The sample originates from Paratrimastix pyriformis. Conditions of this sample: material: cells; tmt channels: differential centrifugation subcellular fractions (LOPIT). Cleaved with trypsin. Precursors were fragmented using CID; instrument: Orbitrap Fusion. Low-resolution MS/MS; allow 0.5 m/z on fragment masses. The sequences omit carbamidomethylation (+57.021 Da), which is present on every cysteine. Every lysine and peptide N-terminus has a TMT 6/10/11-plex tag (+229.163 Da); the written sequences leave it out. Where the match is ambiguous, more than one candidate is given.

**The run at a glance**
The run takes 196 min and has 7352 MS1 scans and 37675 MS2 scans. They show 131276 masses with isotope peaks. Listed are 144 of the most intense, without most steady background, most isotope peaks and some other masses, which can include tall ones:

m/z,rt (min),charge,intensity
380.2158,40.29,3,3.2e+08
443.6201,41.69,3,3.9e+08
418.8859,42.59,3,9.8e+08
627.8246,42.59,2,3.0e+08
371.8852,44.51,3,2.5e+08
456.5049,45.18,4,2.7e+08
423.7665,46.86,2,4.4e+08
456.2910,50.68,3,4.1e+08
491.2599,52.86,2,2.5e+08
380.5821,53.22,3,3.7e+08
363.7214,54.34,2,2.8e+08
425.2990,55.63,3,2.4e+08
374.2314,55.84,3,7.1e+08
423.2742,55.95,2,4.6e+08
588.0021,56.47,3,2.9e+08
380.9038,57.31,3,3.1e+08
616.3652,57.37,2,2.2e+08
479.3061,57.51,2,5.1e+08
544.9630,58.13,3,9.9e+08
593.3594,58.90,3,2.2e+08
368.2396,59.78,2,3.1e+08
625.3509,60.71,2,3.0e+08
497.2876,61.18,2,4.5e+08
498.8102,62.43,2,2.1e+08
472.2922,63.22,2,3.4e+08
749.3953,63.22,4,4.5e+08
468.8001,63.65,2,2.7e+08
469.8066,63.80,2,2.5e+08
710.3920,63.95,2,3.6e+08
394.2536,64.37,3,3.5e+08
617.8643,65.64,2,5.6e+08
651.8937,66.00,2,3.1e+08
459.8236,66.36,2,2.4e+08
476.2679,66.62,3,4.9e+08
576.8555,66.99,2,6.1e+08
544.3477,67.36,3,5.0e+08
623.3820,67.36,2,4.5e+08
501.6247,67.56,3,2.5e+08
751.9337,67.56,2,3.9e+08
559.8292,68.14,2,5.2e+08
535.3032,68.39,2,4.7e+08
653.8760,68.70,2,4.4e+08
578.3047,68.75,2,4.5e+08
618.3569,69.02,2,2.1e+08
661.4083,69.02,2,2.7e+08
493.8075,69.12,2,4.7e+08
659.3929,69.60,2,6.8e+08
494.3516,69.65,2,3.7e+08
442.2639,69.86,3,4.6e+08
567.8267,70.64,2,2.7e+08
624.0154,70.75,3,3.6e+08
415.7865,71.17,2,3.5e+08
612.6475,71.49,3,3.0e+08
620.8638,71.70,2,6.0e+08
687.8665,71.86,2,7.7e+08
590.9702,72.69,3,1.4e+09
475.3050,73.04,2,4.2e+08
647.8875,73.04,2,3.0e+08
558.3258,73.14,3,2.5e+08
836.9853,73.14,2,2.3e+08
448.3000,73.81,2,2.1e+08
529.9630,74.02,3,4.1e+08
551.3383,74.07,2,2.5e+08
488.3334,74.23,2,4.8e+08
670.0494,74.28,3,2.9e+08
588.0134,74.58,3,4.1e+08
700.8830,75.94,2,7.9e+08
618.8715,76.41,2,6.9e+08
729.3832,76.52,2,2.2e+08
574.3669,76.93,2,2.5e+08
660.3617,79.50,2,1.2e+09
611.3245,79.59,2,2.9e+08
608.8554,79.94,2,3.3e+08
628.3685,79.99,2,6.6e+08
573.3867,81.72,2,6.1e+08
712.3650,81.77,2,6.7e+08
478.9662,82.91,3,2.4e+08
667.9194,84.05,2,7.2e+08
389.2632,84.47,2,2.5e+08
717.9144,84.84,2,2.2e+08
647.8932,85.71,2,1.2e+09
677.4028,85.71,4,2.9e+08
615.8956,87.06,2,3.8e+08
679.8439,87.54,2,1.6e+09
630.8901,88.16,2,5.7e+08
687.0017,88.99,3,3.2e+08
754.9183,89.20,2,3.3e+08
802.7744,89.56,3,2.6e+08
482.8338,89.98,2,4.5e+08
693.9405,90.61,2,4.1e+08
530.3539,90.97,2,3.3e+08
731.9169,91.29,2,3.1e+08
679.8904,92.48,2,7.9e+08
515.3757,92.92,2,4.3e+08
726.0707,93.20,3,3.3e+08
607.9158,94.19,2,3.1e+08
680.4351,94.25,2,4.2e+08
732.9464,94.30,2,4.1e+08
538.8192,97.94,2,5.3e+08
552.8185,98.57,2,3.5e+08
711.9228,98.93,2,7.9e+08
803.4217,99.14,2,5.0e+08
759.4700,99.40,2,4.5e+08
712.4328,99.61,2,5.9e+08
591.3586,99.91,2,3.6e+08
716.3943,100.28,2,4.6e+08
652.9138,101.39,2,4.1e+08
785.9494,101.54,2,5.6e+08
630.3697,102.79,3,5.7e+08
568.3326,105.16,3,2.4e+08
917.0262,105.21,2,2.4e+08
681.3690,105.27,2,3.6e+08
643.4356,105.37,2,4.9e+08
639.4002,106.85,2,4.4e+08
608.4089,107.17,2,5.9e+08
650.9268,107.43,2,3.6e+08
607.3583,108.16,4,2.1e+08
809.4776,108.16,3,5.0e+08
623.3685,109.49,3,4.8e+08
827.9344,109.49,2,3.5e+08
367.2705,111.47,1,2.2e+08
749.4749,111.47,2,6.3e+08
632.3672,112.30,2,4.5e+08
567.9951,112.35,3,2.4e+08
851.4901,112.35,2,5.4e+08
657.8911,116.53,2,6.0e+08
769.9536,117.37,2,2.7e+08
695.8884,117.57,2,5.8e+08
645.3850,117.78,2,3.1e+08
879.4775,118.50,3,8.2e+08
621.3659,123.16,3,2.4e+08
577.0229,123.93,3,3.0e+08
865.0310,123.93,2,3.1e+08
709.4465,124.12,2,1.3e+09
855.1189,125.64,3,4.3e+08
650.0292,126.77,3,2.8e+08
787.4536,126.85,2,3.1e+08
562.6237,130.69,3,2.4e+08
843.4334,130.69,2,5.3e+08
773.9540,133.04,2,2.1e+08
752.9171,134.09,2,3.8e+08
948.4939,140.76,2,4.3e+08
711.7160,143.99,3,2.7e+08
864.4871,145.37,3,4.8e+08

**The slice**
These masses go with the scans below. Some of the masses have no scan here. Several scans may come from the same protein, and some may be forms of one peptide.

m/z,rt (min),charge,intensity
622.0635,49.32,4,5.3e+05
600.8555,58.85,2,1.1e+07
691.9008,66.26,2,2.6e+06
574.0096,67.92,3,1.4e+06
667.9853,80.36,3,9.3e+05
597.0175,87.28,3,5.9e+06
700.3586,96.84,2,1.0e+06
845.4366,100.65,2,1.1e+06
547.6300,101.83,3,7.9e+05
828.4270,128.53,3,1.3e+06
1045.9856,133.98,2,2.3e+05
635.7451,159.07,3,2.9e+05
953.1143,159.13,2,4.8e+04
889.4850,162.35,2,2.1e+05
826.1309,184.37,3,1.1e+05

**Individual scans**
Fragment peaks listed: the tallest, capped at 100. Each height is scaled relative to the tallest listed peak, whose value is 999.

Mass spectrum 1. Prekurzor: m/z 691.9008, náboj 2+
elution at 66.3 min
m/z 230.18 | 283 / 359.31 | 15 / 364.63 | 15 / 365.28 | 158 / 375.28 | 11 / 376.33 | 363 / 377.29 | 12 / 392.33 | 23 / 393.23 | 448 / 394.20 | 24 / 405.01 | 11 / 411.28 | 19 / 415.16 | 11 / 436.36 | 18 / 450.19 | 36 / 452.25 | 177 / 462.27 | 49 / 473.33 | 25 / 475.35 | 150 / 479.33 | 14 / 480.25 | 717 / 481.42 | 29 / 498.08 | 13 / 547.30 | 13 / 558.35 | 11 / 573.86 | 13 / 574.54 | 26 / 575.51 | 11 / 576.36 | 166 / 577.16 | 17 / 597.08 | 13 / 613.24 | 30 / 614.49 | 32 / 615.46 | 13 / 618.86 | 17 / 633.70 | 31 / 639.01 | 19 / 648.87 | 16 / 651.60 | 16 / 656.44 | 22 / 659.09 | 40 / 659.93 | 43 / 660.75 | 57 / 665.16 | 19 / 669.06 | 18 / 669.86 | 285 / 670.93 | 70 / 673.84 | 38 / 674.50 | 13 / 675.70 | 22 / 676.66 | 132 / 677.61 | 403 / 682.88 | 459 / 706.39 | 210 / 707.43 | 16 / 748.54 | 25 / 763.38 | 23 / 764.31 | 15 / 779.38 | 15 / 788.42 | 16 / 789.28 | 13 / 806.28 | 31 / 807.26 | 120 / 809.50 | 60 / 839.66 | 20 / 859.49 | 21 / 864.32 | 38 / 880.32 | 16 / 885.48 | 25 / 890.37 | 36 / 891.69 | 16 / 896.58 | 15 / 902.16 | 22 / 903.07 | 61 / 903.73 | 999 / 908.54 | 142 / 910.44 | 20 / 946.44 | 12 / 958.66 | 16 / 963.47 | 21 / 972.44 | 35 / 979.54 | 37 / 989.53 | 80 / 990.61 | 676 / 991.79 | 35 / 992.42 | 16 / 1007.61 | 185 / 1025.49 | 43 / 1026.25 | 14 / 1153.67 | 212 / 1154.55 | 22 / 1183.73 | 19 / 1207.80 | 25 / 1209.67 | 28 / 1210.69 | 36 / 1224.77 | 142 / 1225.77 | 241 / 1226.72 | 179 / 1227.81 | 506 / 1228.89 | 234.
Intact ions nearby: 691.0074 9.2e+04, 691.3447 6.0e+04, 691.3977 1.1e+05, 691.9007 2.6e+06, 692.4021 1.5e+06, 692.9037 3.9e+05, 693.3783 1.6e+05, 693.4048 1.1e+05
Candidate peptides:
* YSPETTVK, 0.99
Assignments: [(365.28, "a1"), (376.33, "y1"), (377.29, "y1 iso1"), (393.23, "b1"), (394.20, "b1 iso1"), (452.25, "a2 or y6(2+)"), (462.27, "b2-18"), (475.35, "y2"), (480.25, "b2"), (481.42, "b2 iso1"), (576.36, "y3"), (577.16, "y3 iso1"), (677.61, "y4"), (682.88, "precursor-18(2+)"), (706.39, "b4"), (707.43, "b4 iso1"), (885.48, "y6-18"), (903.73, "y6"), (908.54, "b6"), (979.54, "a7"), (989.53, "b7-18"), (990.61, "y7"), (991.79, "y7 iso1"), (1007.61, "b7")]

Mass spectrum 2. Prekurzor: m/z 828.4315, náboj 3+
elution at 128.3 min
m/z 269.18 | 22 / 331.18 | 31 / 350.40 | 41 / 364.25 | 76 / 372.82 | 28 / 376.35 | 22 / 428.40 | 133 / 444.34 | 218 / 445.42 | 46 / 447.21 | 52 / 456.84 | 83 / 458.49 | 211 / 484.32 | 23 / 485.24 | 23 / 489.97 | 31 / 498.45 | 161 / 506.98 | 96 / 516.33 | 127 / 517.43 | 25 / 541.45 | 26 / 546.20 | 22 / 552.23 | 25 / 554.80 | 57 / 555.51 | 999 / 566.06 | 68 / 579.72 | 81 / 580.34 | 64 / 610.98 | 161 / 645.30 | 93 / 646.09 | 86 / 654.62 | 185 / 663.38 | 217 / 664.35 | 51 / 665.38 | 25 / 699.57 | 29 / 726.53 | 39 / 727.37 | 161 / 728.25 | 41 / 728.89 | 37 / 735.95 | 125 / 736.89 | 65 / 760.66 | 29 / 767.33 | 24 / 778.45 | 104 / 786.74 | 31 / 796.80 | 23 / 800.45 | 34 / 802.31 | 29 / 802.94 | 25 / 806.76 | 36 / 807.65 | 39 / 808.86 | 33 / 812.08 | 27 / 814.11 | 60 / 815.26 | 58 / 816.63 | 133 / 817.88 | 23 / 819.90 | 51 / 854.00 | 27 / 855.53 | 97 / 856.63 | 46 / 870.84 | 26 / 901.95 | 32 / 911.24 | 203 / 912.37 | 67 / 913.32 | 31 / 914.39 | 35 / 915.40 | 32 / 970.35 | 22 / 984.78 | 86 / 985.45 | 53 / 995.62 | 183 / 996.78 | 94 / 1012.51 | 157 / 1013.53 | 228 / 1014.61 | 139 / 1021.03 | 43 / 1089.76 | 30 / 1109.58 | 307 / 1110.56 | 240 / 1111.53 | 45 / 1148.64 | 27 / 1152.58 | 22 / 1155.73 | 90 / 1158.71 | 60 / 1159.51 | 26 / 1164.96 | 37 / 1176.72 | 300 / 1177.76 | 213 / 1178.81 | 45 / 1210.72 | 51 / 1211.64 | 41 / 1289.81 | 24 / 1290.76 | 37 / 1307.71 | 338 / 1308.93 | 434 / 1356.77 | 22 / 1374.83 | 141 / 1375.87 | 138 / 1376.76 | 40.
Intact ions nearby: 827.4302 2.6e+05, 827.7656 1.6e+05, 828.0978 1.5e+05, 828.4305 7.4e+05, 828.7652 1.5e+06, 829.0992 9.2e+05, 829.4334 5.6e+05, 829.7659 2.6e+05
Candidate peptides:
* TLPWQGTYPTPPHDFPLMR, 0.99
Assignments: [(331.18, "b1"), (428.40, "b5(2+)"), (444.34, "b2"), (445.42, "b2 iso1"), (456.84, "b6(2+)"), (458.49, "y7(2+)"), (506.98, "y8(2+)"), (516.33, "y4"), (517.43, "y4 iso1"), (541.45, "b3"), (555.51, "y9(2+)"), (645.30, "y11-18(2+) or y5-18"), (654.62, "y11(2+)"), (663.38, "y5"), (664.35, "y5 iso1"), (735.95, "y12(2+)"), (778.45, "y6"), (855.53, "b5"), (856.63, "b5 iso1"), (911.24, "b14(2+)"), (984.78, "b15(2+)"), (995.62, "b7-18"), (996.78, "b7-18 iso1"), (1012.51, "y8"), (1013.53, "b7"), (1014.61, "b7 iso1"), (1089.76, "b17(2+)"), (1109.58, "y9"), (1110.56, "y9 iso1"), (1176.72, "b8"), (1177.76, "b8 iso1"), (1210.72, "y10"), (1211.64, "y10 iso1"), (1307.71, "y11"), (1356.77, "b10-18"), (1374.83, "b10"), (1375.87, "b10 iso1")]

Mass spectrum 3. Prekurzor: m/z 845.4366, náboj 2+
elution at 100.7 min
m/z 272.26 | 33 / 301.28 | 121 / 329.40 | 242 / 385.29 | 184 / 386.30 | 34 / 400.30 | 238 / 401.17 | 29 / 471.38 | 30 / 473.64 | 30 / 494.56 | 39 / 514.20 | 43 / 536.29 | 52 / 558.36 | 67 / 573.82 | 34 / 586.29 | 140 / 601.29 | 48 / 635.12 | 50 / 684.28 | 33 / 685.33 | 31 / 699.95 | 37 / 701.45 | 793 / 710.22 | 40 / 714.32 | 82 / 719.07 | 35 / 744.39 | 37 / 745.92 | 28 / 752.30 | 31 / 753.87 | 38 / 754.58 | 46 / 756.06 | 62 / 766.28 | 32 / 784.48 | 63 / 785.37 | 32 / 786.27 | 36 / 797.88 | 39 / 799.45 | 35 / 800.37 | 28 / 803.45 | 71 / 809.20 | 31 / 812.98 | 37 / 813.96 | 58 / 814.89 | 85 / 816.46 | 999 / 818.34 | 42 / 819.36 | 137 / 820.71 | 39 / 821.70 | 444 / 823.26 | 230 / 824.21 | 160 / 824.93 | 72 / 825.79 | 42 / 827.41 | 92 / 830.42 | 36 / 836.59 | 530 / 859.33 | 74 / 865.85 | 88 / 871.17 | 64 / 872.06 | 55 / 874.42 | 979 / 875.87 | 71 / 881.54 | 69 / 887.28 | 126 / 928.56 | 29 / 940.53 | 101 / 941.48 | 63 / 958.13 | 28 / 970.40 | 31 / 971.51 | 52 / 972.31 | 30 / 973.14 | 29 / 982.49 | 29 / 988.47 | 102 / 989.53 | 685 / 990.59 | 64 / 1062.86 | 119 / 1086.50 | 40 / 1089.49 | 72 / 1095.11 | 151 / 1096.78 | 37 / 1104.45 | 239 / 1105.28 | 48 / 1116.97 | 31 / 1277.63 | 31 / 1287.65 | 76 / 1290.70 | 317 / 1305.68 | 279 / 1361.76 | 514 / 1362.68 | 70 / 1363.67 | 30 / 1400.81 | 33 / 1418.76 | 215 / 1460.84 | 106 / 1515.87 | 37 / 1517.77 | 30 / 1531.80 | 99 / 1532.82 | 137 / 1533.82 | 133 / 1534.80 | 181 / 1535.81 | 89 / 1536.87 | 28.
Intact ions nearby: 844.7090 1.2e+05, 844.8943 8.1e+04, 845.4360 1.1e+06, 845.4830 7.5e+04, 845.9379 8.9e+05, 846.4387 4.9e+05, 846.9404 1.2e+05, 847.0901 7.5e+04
Candidate peptides:
* VAWDDATTSELPR, 0.99
Assignments: [(272.26, "y2"), (301.28, "a1"), (329.40, "b1"), (385.29, "y3"), (386.30, "y3 iso1"), (400.30, "b2"), (401.17, "b2 iso1"), (514.20, "y4"), (558.36, "a3"), (586.29, "b3"), (601.29, "y5"), (701.45, "b4"), (803.45, "y7"), (816.46, "b5"), (836.59, "precursor-18(2+)"), (874.42, "y8"), (988.47, "b7"), (989.53, "y9"), (990.59, "y9 iso1"), (1086.50, "y10-18"), (1089.49, "b8"), (1104.45, "y10"), (1105.28, "y10 iso1"), (1277.63, "a10"), (1287.65, "b10-18"), (1290.70, "y11"), (1305.68, "b10"), (1361.76, "y12"), (1362.68, "y12 iso1"), (1400.81, "b11-18"), (1418.76, "b11"), (1515.87, "b12")]

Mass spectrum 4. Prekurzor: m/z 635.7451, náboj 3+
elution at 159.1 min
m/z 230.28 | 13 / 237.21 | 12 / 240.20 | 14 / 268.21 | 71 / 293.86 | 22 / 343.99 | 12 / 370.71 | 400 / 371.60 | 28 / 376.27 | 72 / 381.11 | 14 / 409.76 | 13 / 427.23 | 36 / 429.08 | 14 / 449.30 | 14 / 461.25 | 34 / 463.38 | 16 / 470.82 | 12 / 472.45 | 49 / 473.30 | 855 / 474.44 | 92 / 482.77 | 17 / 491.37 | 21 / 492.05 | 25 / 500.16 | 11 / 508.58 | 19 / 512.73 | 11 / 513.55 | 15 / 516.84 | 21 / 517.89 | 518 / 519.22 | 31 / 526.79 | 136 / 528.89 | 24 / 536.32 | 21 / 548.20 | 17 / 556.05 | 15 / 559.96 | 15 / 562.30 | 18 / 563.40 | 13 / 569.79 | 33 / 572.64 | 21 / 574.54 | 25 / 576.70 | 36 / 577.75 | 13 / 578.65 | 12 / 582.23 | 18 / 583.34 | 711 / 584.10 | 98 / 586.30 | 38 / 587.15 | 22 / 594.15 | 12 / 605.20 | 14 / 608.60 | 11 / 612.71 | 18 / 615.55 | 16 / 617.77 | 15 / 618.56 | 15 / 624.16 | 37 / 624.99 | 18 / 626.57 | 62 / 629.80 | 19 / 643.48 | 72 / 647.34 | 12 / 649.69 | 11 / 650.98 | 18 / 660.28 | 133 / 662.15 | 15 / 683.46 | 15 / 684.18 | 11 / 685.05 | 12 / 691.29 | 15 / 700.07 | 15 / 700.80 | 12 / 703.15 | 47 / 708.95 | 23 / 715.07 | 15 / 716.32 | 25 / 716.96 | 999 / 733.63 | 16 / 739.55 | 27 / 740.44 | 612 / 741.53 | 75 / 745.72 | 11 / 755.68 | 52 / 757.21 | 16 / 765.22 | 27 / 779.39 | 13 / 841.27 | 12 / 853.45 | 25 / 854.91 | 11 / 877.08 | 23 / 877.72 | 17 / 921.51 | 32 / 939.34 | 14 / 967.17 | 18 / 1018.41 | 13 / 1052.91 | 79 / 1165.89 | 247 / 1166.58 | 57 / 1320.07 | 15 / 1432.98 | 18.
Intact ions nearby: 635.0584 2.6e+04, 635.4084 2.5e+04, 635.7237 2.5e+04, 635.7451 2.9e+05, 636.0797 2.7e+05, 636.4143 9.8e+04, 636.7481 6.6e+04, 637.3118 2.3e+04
Candidate peptides:
* LLLDAPSILPGLPK, 0.99
Assignments: [(293.86, "y3(2+)"), (370.71, "y5(2+)"), (376.27, "y1"), (461.25, "b7-18(2+)"), (473.30, "y2"), (474.44, "y2 iso1"), (517.89, "b8-18(2+)"), (526.79, "b8(2+)"), (574.54, "b9-18(2+)"), (583.34, "b9(2+)"), (586.30, "y3"), (643.48, "y4"), (660.28, "b11(2+) or y11-18(2+)"), (716.96, "b12(2+)"), (740.44, "y5"), (741.53, "y5 iso1"), (755.68, "b5"), (853.45, "y6"), (921.51, "b7-18"), (1165.89, "b9")]

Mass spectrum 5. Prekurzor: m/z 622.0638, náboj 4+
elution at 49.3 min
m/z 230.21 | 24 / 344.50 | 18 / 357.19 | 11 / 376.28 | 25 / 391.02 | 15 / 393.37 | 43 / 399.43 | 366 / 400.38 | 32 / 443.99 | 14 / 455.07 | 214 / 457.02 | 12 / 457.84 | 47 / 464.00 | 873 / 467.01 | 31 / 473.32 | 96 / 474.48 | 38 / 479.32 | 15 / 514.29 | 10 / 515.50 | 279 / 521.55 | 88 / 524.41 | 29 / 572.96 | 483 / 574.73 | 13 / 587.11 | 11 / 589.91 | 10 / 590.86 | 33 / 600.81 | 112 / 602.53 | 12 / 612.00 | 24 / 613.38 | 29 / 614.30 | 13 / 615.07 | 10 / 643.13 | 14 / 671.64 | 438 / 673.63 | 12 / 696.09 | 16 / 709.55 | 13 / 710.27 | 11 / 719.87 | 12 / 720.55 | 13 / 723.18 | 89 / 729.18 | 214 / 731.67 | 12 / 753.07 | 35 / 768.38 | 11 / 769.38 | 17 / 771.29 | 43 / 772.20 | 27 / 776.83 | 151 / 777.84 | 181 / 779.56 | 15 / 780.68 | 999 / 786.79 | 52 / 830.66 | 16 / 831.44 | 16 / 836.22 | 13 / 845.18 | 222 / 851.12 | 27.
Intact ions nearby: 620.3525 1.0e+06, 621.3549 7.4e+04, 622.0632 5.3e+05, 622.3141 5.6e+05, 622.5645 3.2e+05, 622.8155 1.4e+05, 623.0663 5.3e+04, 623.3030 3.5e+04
Candidate peptides:
* GIGGRDEDDGGGEDEPARPK, 0.99
Assignments: [(376.28, "y1"), (393.37, "b6(2+)"), (399.43, "y5(2+)"), (457.84, "b7(2+)"), (464.00, "y6(2+)"), (473.32, "y2"), (474.48, "y2 iso1"), (515.50, "b8(2+)"), (521.55, "y7(2+)"), (572.96, "b9(2+)"), (671.64, "y11(2+)"), (723.18, "b13(2+)"), (729.18, "y12(2+)"), (771.29, "b14-18(2+)"), (777.84, "y13-17(2+) or y13-18(2+)"), (780.68, "b14(2+)"), (845.18, "b15(2+)"), (851.12, "y14(2+)")]

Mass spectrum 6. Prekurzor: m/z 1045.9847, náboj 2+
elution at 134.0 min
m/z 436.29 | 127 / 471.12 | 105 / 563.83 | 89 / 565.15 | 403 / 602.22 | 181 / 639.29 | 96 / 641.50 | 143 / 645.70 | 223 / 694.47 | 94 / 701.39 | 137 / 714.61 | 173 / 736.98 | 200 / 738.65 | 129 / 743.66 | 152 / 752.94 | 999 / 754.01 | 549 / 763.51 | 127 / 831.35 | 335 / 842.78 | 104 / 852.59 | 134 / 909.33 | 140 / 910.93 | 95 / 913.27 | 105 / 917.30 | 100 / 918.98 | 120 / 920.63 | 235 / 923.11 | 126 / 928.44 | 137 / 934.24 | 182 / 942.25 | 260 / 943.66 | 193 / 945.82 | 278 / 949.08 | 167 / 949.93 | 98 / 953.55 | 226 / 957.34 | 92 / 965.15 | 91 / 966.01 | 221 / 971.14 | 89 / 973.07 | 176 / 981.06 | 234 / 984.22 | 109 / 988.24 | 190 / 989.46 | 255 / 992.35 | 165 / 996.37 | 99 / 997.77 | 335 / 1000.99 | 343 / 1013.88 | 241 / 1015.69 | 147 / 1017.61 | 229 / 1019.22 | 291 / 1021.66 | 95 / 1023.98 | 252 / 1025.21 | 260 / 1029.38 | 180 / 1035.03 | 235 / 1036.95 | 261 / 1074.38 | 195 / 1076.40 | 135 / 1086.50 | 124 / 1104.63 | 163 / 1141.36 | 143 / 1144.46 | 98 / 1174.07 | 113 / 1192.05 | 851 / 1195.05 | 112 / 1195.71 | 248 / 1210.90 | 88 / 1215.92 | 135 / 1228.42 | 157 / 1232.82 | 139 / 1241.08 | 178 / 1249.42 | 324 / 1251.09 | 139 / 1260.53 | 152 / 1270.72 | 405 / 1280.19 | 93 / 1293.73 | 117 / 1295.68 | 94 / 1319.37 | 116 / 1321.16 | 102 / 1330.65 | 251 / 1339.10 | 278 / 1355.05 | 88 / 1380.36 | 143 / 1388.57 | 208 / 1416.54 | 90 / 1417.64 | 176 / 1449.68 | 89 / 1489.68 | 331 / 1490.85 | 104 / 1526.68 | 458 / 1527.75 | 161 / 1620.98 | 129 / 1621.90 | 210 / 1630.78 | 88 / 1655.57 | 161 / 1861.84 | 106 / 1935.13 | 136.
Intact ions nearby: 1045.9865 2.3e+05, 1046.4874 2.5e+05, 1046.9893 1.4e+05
Candidate peptides:
* GLAMTGAWSCFDEFNR, 0.99
Assignments: [(436.29, "y3"), (471.12, "b3"), (565.15, "y4"), (602.22, "b4"), (831.35, "b7"), (1017.61, "b8"), (1036.95, "precursor-18(2+)"), (1074.38, "y8"), (1086.50, "b9-18"), (1104.63, "b9"), (1260.53, "y9"), (1388.57, "y11"), (1489.68, "y12"), (1490.85, "y12 iso1"), (1526.68, "b12"), (1527.75, "b12 iso1"), (1655.57, "b13")]

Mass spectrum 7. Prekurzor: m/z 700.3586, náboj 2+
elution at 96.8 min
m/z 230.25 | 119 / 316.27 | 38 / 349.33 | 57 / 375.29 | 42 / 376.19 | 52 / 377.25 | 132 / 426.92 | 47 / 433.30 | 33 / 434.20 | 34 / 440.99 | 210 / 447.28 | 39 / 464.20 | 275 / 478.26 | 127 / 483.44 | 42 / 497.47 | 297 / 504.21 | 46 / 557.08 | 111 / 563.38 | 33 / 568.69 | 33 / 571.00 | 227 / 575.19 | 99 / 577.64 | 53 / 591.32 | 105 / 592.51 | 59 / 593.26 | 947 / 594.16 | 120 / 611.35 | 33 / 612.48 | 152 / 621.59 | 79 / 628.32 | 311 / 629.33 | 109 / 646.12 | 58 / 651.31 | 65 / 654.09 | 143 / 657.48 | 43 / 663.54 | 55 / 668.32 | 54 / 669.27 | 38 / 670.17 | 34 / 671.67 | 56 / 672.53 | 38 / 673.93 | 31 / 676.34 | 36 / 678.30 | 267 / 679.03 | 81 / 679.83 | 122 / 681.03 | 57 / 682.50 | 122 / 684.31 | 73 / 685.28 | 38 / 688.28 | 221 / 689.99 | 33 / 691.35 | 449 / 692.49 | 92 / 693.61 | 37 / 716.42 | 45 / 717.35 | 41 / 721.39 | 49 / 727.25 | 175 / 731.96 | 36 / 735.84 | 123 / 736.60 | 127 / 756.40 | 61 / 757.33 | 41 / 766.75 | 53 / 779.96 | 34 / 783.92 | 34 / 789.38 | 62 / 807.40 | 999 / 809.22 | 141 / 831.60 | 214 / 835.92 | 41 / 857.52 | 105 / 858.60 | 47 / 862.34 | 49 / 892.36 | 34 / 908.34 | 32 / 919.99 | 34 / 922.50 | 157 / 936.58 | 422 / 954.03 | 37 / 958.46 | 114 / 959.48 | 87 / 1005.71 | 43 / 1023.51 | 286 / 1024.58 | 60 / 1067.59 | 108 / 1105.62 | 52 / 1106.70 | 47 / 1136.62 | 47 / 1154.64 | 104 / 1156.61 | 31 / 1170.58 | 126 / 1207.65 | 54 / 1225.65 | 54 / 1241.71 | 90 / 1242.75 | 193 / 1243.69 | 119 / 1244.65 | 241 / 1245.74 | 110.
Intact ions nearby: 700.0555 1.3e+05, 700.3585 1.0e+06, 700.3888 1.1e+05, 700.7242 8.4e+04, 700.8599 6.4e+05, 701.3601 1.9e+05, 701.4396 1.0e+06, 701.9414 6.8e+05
Candidate peptides:
* FTLTDEMSAR, 0.99
Assignments: [(349.33, "a1"), (377.25, "b1"), (447.28, "y4-17"), (464.20, "y4"), (478.26, "b2"), (563.38, "a3"), (591.32, "b3"), (593.26, "y5"), (594.16, "y5 iso1"), (691.35, "precursor-18(2+)"), (789.38, "b5-18"), (807.40, "b5"), (809.22, "y7"), (922.50, "y8"), (936.58, "b6"), (1023.51, "y9"), (1024.58, "y9 iso1"), (1067.59, "b7"), (1136.62, "b8-18"), (1154.64, "b8"), (1207.65, "b9-18"), (1225.65, "b9")]

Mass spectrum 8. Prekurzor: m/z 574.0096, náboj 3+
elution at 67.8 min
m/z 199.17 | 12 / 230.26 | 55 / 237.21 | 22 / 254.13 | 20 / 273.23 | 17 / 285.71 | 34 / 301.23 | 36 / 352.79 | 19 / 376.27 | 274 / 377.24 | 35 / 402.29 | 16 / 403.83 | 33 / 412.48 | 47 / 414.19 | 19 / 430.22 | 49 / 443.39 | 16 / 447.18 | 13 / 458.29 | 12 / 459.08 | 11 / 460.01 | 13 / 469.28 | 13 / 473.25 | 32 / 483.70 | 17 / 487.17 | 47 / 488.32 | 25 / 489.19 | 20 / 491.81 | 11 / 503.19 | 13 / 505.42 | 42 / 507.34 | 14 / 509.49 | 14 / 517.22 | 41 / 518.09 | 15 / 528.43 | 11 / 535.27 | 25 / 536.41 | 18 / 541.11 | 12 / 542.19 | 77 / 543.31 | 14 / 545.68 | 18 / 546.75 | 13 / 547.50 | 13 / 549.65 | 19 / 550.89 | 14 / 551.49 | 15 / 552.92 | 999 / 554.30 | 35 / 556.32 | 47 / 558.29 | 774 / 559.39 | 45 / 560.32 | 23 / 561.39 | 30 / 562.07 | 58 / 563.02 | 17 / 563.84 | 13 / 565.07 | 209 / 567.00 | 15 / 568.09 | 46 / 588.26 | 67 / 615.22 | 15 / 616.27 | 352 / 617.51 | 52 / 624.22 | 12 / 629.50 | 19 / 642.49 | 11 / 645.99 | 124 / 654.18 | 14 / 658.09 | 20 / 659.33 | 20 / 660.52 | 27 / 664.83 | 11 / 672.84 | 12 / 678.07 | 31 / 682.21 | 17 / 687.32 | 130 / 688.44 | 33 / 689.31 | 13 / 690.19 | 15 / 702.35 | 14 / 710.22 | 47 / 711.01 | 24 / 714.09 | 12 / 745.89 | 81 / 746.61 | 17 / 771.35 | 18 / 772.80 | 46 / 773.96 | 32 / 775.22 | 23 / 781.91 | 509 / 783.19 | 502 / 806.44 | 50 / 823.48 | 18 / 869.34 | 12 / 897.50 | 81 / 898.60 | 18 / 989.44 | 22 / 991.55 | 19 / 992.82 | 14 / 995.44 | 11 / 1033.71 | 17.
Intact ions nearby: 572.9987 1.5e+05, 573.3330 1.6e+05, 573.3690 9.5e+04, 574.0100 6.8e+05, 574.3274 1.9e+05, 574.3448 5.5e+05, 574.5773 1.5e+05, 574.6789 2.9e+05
Candidate peptides:
* AEGEAPIPRPPK, 0.99
Assignments: [(237.21, "y2(2+)"), (285.71, "y3(2+)"), (301.23, "b1"), (376.27, "y1"), (377.24, "y1 iso1"), (430.22, "b2"), (473.25, "y2"), (487.17, "b3"), (517.22, "y7(2+)"), (552.92, "y8(2+)"), (588.26, "a4"), (616.27, "b4"), (645.99, "y10(2+)"), (687.32, "b5"), (688.44, "b5 iso1"), (806.44, "y5-17"), (897.50, "b7"), (898.60, "b7 iso1")]

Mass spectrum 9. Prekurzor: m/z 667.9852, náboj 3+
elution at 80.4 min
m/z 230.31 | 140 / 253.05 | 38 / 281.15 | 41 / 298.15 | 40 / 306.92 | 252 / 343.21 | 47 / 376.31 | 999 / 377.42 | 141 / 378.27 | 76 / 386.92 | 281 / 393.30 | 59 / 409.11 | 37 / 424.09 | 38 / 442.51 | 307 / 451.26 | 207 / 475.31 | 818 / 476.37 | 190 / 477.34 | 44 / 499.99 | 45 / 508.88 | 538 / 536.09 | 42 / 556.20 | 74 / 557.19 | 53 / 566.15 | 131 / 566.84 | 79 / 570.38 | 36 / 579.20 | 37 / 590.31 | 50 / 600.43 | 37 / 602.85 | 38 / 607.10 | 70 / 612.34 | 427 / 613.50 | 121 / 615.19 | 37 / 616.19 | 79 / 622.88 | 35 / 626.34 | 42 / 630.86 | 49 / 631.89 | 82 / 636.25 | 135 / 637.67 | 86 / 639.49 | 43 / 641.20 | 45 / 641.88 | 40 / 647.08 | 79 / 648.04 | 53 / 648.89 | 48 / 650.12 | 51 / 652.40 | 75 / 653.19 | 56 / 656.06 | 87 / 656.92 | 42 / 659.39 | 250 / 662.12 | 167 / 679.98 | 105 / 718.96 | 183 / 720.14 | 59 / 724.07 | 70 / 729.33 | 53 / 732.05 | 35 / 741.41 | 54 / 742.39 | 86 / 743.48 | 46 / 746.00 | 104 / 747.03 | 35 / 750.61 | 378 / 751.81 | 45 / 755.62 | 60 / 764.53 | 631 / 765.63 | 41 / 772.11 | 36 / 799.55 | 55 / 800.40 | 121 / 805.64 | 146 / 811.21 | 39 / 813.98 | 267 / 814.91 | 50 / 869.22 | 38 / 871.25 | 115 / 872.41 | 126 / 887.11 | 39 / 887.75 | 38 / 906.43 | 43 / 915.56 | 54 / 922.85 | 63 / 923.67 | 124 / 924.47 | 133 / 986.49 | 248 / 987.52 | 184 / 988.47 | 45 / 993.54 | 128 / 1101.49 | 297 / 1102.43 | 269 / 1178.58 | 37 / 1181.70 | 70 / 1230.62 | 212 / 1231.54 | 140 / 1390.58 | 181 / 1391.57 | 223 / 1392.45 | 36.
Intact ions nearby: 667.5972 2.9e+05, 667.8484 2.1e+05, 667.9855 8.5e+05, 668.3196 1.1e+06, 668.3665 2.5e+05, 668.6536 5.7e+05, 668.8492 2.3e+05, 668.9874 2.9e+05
Candidate peptides:
* YYWEDDECHVK, 0.99
Assignments: [(306.92, "y3(2+)"), (376.31, "y1"), (377.42, "y1 iso1"), (386.92, "y4(2+)"), (393.30, "b1"), (442.51, "y5-18(2+)"), (451.26, "y5(2+)"), (475.31, "y2"), (476.37, "y2 iso1"), (508.88, "y6(2+)"), (566.15, "y7(2+)"), (612.34, "y3"), (613.50, "y3 iso1"), (630.86, "y8(2+)"), (662.12, "precursor-18(3+)"), (724.07, "y9(2+)"), (742.39, "b3"), (743.48, "b3 iso1"), (764.53, "b9(2+)"), (805.64, "y10(2+)"), (813.98, "b10(2+)"), (986.49, "b5"), (987.52, "b5 iso1"), (1101.49, "b6"), (1230.62, "b7"), (1231.54, "b7 iso1"), (1390.58, "b8")]

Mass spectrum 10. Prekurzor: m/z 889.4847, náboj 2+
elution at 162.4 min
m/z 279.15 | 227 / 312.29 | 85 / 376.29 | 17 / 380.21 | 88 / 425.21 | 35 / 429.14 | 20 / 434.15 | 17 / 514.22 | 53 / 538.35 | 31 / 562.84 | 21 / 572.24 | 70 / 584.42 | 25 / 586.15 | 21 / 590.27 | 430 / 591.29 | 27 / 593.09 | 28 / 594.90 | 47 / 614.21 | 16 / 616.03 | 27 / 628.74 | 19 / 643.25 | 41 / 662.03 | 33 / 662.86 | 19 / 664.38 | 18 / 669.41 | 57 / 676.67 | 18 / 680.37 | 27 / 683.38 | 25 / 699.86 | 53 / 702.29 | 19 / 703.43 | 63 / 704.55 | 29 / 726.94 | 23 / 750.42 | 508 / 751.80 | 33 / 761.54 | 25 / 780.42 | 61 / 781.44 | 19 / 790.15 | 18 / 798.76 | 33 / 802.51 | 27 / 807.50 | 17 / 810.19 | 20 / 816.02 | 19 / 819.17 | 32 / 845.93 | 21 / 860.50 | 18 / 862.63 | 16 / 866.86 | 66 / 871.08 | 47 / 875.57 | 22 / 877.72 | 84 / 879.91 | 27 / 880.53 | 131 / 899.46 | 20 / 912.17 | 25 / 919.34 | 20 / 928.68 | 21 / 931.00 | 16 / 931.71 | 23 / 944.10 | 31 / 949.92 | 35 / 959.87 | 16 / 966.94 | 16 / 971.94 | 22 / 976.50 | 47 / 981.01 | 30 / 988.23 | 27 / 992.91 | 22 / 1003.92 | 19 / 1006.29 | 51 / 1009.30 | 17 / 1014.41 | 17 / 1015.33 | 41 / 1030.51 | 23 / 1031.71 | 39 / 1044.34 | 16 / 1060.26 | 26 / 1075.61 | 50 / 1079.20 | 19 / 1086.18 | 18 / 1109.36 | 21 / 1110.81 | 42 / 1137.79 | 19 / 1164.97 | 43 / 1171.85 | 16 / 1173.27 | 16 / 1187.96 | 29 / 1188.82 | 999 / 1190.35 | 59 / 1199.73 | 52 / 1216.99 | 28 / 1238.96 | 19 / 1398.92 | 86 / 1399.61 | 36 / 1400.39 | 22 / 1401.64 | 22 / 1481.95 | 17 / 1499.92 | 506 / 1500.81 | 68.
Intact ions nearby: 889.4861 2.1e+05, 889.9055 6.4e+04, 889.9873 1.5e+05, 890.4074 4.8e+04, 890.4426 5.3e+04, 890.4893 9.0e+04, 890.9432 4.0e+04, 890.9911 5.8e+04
Candidate peptides:
* LCLSSGEVLPLTPY, 0.99
Assignments: [(279.15, "y2"), (380.21, "y3"), (572.24, "y5-18"), (590.27, "y5"), (591.29, "y5 iso1"), (802.51, "y7"), (880.53, "precursor-18(2+)"), (976.50, "b7"), (1188.82, "b9"), (1398.92, "b11"), (1499.92, "b12"), (1500.81, "b12 iso1")]

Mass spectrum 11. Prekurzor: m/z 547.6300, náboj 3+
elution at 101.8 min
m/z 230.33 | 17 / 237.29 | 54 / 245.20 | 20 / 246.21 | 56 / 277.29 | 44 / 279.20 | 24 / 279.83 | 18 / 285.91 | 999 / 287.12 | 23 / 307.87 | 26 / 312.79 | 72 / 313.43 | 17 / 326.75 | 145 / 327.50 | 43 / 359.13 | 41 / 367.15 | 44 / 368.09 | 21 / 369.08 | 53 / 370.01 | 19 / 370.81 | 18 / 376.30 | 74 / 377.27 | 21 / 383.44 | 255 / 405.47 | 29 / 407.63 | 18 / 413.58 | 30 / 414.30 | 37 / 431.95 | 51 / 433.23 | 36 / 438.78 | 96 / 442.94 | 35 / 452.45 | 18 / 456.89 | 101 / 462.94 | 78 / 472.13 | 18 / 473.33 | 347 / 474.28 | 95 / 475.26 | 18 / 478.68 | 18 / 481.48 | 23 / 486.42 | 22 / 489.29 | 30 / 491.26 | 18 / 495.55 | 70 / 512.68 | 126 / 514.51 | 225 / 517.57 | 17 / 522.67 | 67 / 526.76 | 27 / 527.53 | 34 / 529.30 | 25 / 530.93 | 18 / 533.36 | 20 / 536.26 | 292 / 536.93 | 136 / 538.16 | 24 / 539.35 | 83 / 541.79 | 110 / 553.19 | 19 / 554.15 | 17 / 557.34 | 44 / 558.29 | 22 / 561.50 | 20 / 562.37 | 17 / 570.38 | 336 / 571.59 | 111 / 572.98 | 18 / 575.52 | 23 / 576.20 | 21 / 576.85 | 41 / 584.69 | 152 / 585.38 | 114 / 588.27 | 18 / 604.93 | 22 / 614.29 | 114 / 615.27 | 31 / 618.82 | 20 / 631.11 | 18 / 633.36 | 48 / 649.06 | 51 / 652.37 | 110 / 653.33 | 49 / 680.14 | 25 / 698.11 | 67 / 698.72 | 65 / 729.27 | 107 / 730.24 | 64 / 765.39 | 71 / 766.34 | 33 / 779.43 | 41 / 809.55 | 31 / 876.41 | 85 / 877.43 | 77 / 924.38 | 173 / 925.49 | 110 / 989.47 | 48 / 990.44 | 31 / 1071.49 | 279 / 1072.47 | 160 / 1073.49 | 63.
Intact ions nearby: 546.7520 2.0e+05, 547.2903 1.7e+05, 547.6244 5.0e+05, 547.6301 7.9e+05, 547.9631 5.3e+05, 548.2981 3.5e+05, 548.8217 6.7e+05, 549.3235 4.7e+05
Candidate peptides:
* HWVIFDGPVDAR, 0.99
Assignments: [(246.21, "y2"), (326.75, "b3(2+)"), (367.15, "b1"), (383.44, "b4(2+)"), (438.78, "y8(2+)"), (456.89, "b5(2+)"), (514.51, "b6(2+)"), (539.35, "y5-18"), (541.79, "precursor-18(3+)"), (557.34, "y5"), (614.29, "y6"), (615.27, "y6 iso1"), (652.37, "b3"), (653.33, "b3 iso1"), (729.27, "y7"), (730.24, "y7 iso1"), (765.39, "b4"), (766.34, "b4 iso1"), (876.41, "y8"), (989.47, "y9"), (990.44, "y9 iso1"), (1071.49, "y10-17"), (1072.47, "y10-17 iso1")]

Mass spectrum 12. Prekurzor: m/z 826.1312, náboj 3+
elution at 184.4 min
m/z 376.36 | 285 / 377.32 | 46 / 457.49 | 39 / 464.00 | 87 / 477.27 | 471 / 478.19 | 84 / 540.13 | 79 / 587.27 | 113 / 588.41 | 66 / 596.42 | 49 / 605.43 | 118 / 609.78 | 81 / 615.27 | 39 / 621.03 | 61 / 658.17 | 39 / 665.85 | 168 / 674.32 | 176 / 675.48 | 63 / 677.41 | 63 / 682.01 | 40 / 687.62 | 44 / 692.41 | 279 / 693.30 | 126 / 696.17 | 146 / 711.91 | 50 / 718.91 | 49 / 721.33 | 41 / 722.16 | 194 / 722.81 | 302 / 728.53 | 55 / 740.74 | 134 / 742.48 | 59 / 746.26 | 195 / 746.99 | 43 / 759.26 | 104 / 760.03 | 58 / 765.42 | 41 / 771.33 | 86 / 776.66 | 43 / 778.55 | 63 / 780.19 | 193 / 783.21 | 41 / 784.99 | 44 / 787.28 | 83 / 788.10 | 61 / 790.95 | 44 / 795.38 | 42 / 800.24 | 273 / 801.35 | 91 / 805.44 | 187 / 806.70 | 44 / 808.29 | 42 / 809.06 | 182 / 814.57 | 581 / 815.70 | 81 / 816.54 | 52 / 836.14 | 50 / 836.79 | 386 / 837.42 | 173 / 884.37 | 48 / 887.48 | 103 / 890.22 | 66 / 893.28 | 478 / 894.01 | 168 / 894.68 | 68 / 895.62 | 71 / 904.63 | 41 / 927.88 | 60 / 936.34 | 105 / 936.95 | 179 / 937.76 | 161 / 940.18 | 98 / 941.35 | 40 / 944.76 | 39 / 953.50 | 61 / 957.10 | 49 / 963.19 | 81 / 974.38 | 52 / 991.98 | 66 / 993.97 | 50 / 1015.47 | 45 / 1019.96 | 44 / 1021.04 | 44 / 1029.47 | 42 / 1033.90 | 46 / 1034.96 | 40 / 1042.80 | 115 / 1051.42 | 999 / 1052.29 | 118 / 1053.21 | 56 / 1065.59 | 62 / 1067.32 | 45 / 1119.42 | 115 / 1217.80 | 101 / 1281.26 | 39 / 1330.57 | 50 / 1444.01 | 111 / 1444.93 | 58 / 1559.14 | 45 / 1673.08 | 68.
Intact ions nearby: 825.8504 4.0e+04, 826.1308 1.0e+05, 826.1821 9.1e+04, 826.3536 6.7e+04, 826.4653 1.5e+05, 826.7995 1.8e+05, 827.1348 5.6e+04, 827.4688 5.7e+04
Candidate peptides:
* FYFLSSQDLIDILSQTK, 0.99
Assignments: [(376.36, "y1"), (477.27, "y2"), (478.19, "y2 iso1"), (540.13, "b2"), (587.27, "y3-18"), (605.43, "y3"), (609.78, "b8(2+)"), (665.85, "b9(2+)"), (674.32, "y4-18"), (675.48, "y4-18 iso1"), (692.41, "y4"), (693.30, "y4 iso1"), (722.81, "b10(2+)"), (780.19, "b11(2+)"), (795.38, "y12(2+)"), (800.24, "b4"), (801.35, "b4 iso1"), (805.44, "y5"), (836.79, "b12(2+)"), (887.48, "b5"), (893.28, "b13(2+)"), (895.62, "y14(2+)"), (936.95, "b14(2+)"), (974.38, "b6"), (1051.42, "b16(2+)"), (1217.80, "b8"), (1330.57, "b9")]

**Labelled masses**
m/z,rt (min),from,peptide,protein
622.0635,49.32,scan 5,GIGGRDEDDGGGEDEPARPK,WASH complex subunit 1 (A0ABQ8UQK8)
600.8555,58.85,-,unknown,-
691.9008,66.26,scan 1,YSPETTVK,Dynein heavy chain 1 (A0ABQ8UXC6)
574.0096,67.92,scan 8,AEGEAPIPRPPK,WASH complex subunit 1 (A0ABQ8UQK8)
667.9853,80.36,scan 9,YYWEDDECHVK,Dynein heavy chain 1 (A0ABQ8UXC6)
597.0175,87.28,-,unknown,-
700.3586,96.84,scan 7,FTLTDEMSAR,Dynein heavy chain 1 (A0ABQ8UXC6)
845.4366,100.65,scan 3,VAWDDATTSELPR,Dynein heavy chain 1 (A0ABQ8UXC6)
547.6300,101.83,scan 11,HWVIFDGPVDAR,Dynein heavy chain 1 (A0ABQ8UXC6)
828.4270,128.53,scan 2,TLPWQGTYPTPPHDFPLMR,Dynein heavy chain 1 (A0ABQ8UXC6)
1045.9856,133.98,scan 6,GLAMTGAWSCFDEFNR,Dynein heavy chain 1 (A0ABQ8UXC6)
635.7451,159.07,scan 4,LLLDAPSILPGLPK,WASH complex subunit 1 (A0ABQ8UQK8)
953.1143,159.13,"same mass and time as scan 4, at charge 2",LLLDAPSILPGLPK,WASH complex subunit 1 (A0ABQ8UQK8)
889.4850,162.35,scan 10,LCLSSGEVLPLTPY,Dynein heavy chain 1 (A0ABQ8UXC6)
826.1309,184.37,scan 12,FYFLSSQDLIDILSQTK,Dynein heavy chain 1 (A0ABQ8UXC6)

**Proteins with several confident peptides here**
- Scans 1, 2, 3, 6, 7, 9, 10, 11 and 12: 9 peptides of Dynein heavy chain 1 (PAPYR_1981, A0ABQ8UXC6). These scans cover residues 260-272, 426-444, 934-943, 1425-1441, 1646-1656, 1743-1758, 2087-2098, 2113-2126 and 3519-3526 of its 4447 residues.
- Scans 4, 5 and 8: 3 peptides of WASH complex subunit 1 (PAPYR_2012, A0ABQ8UQK8). These scans cover residues 244-257, 454-473 and 489-500 of its 598 residues.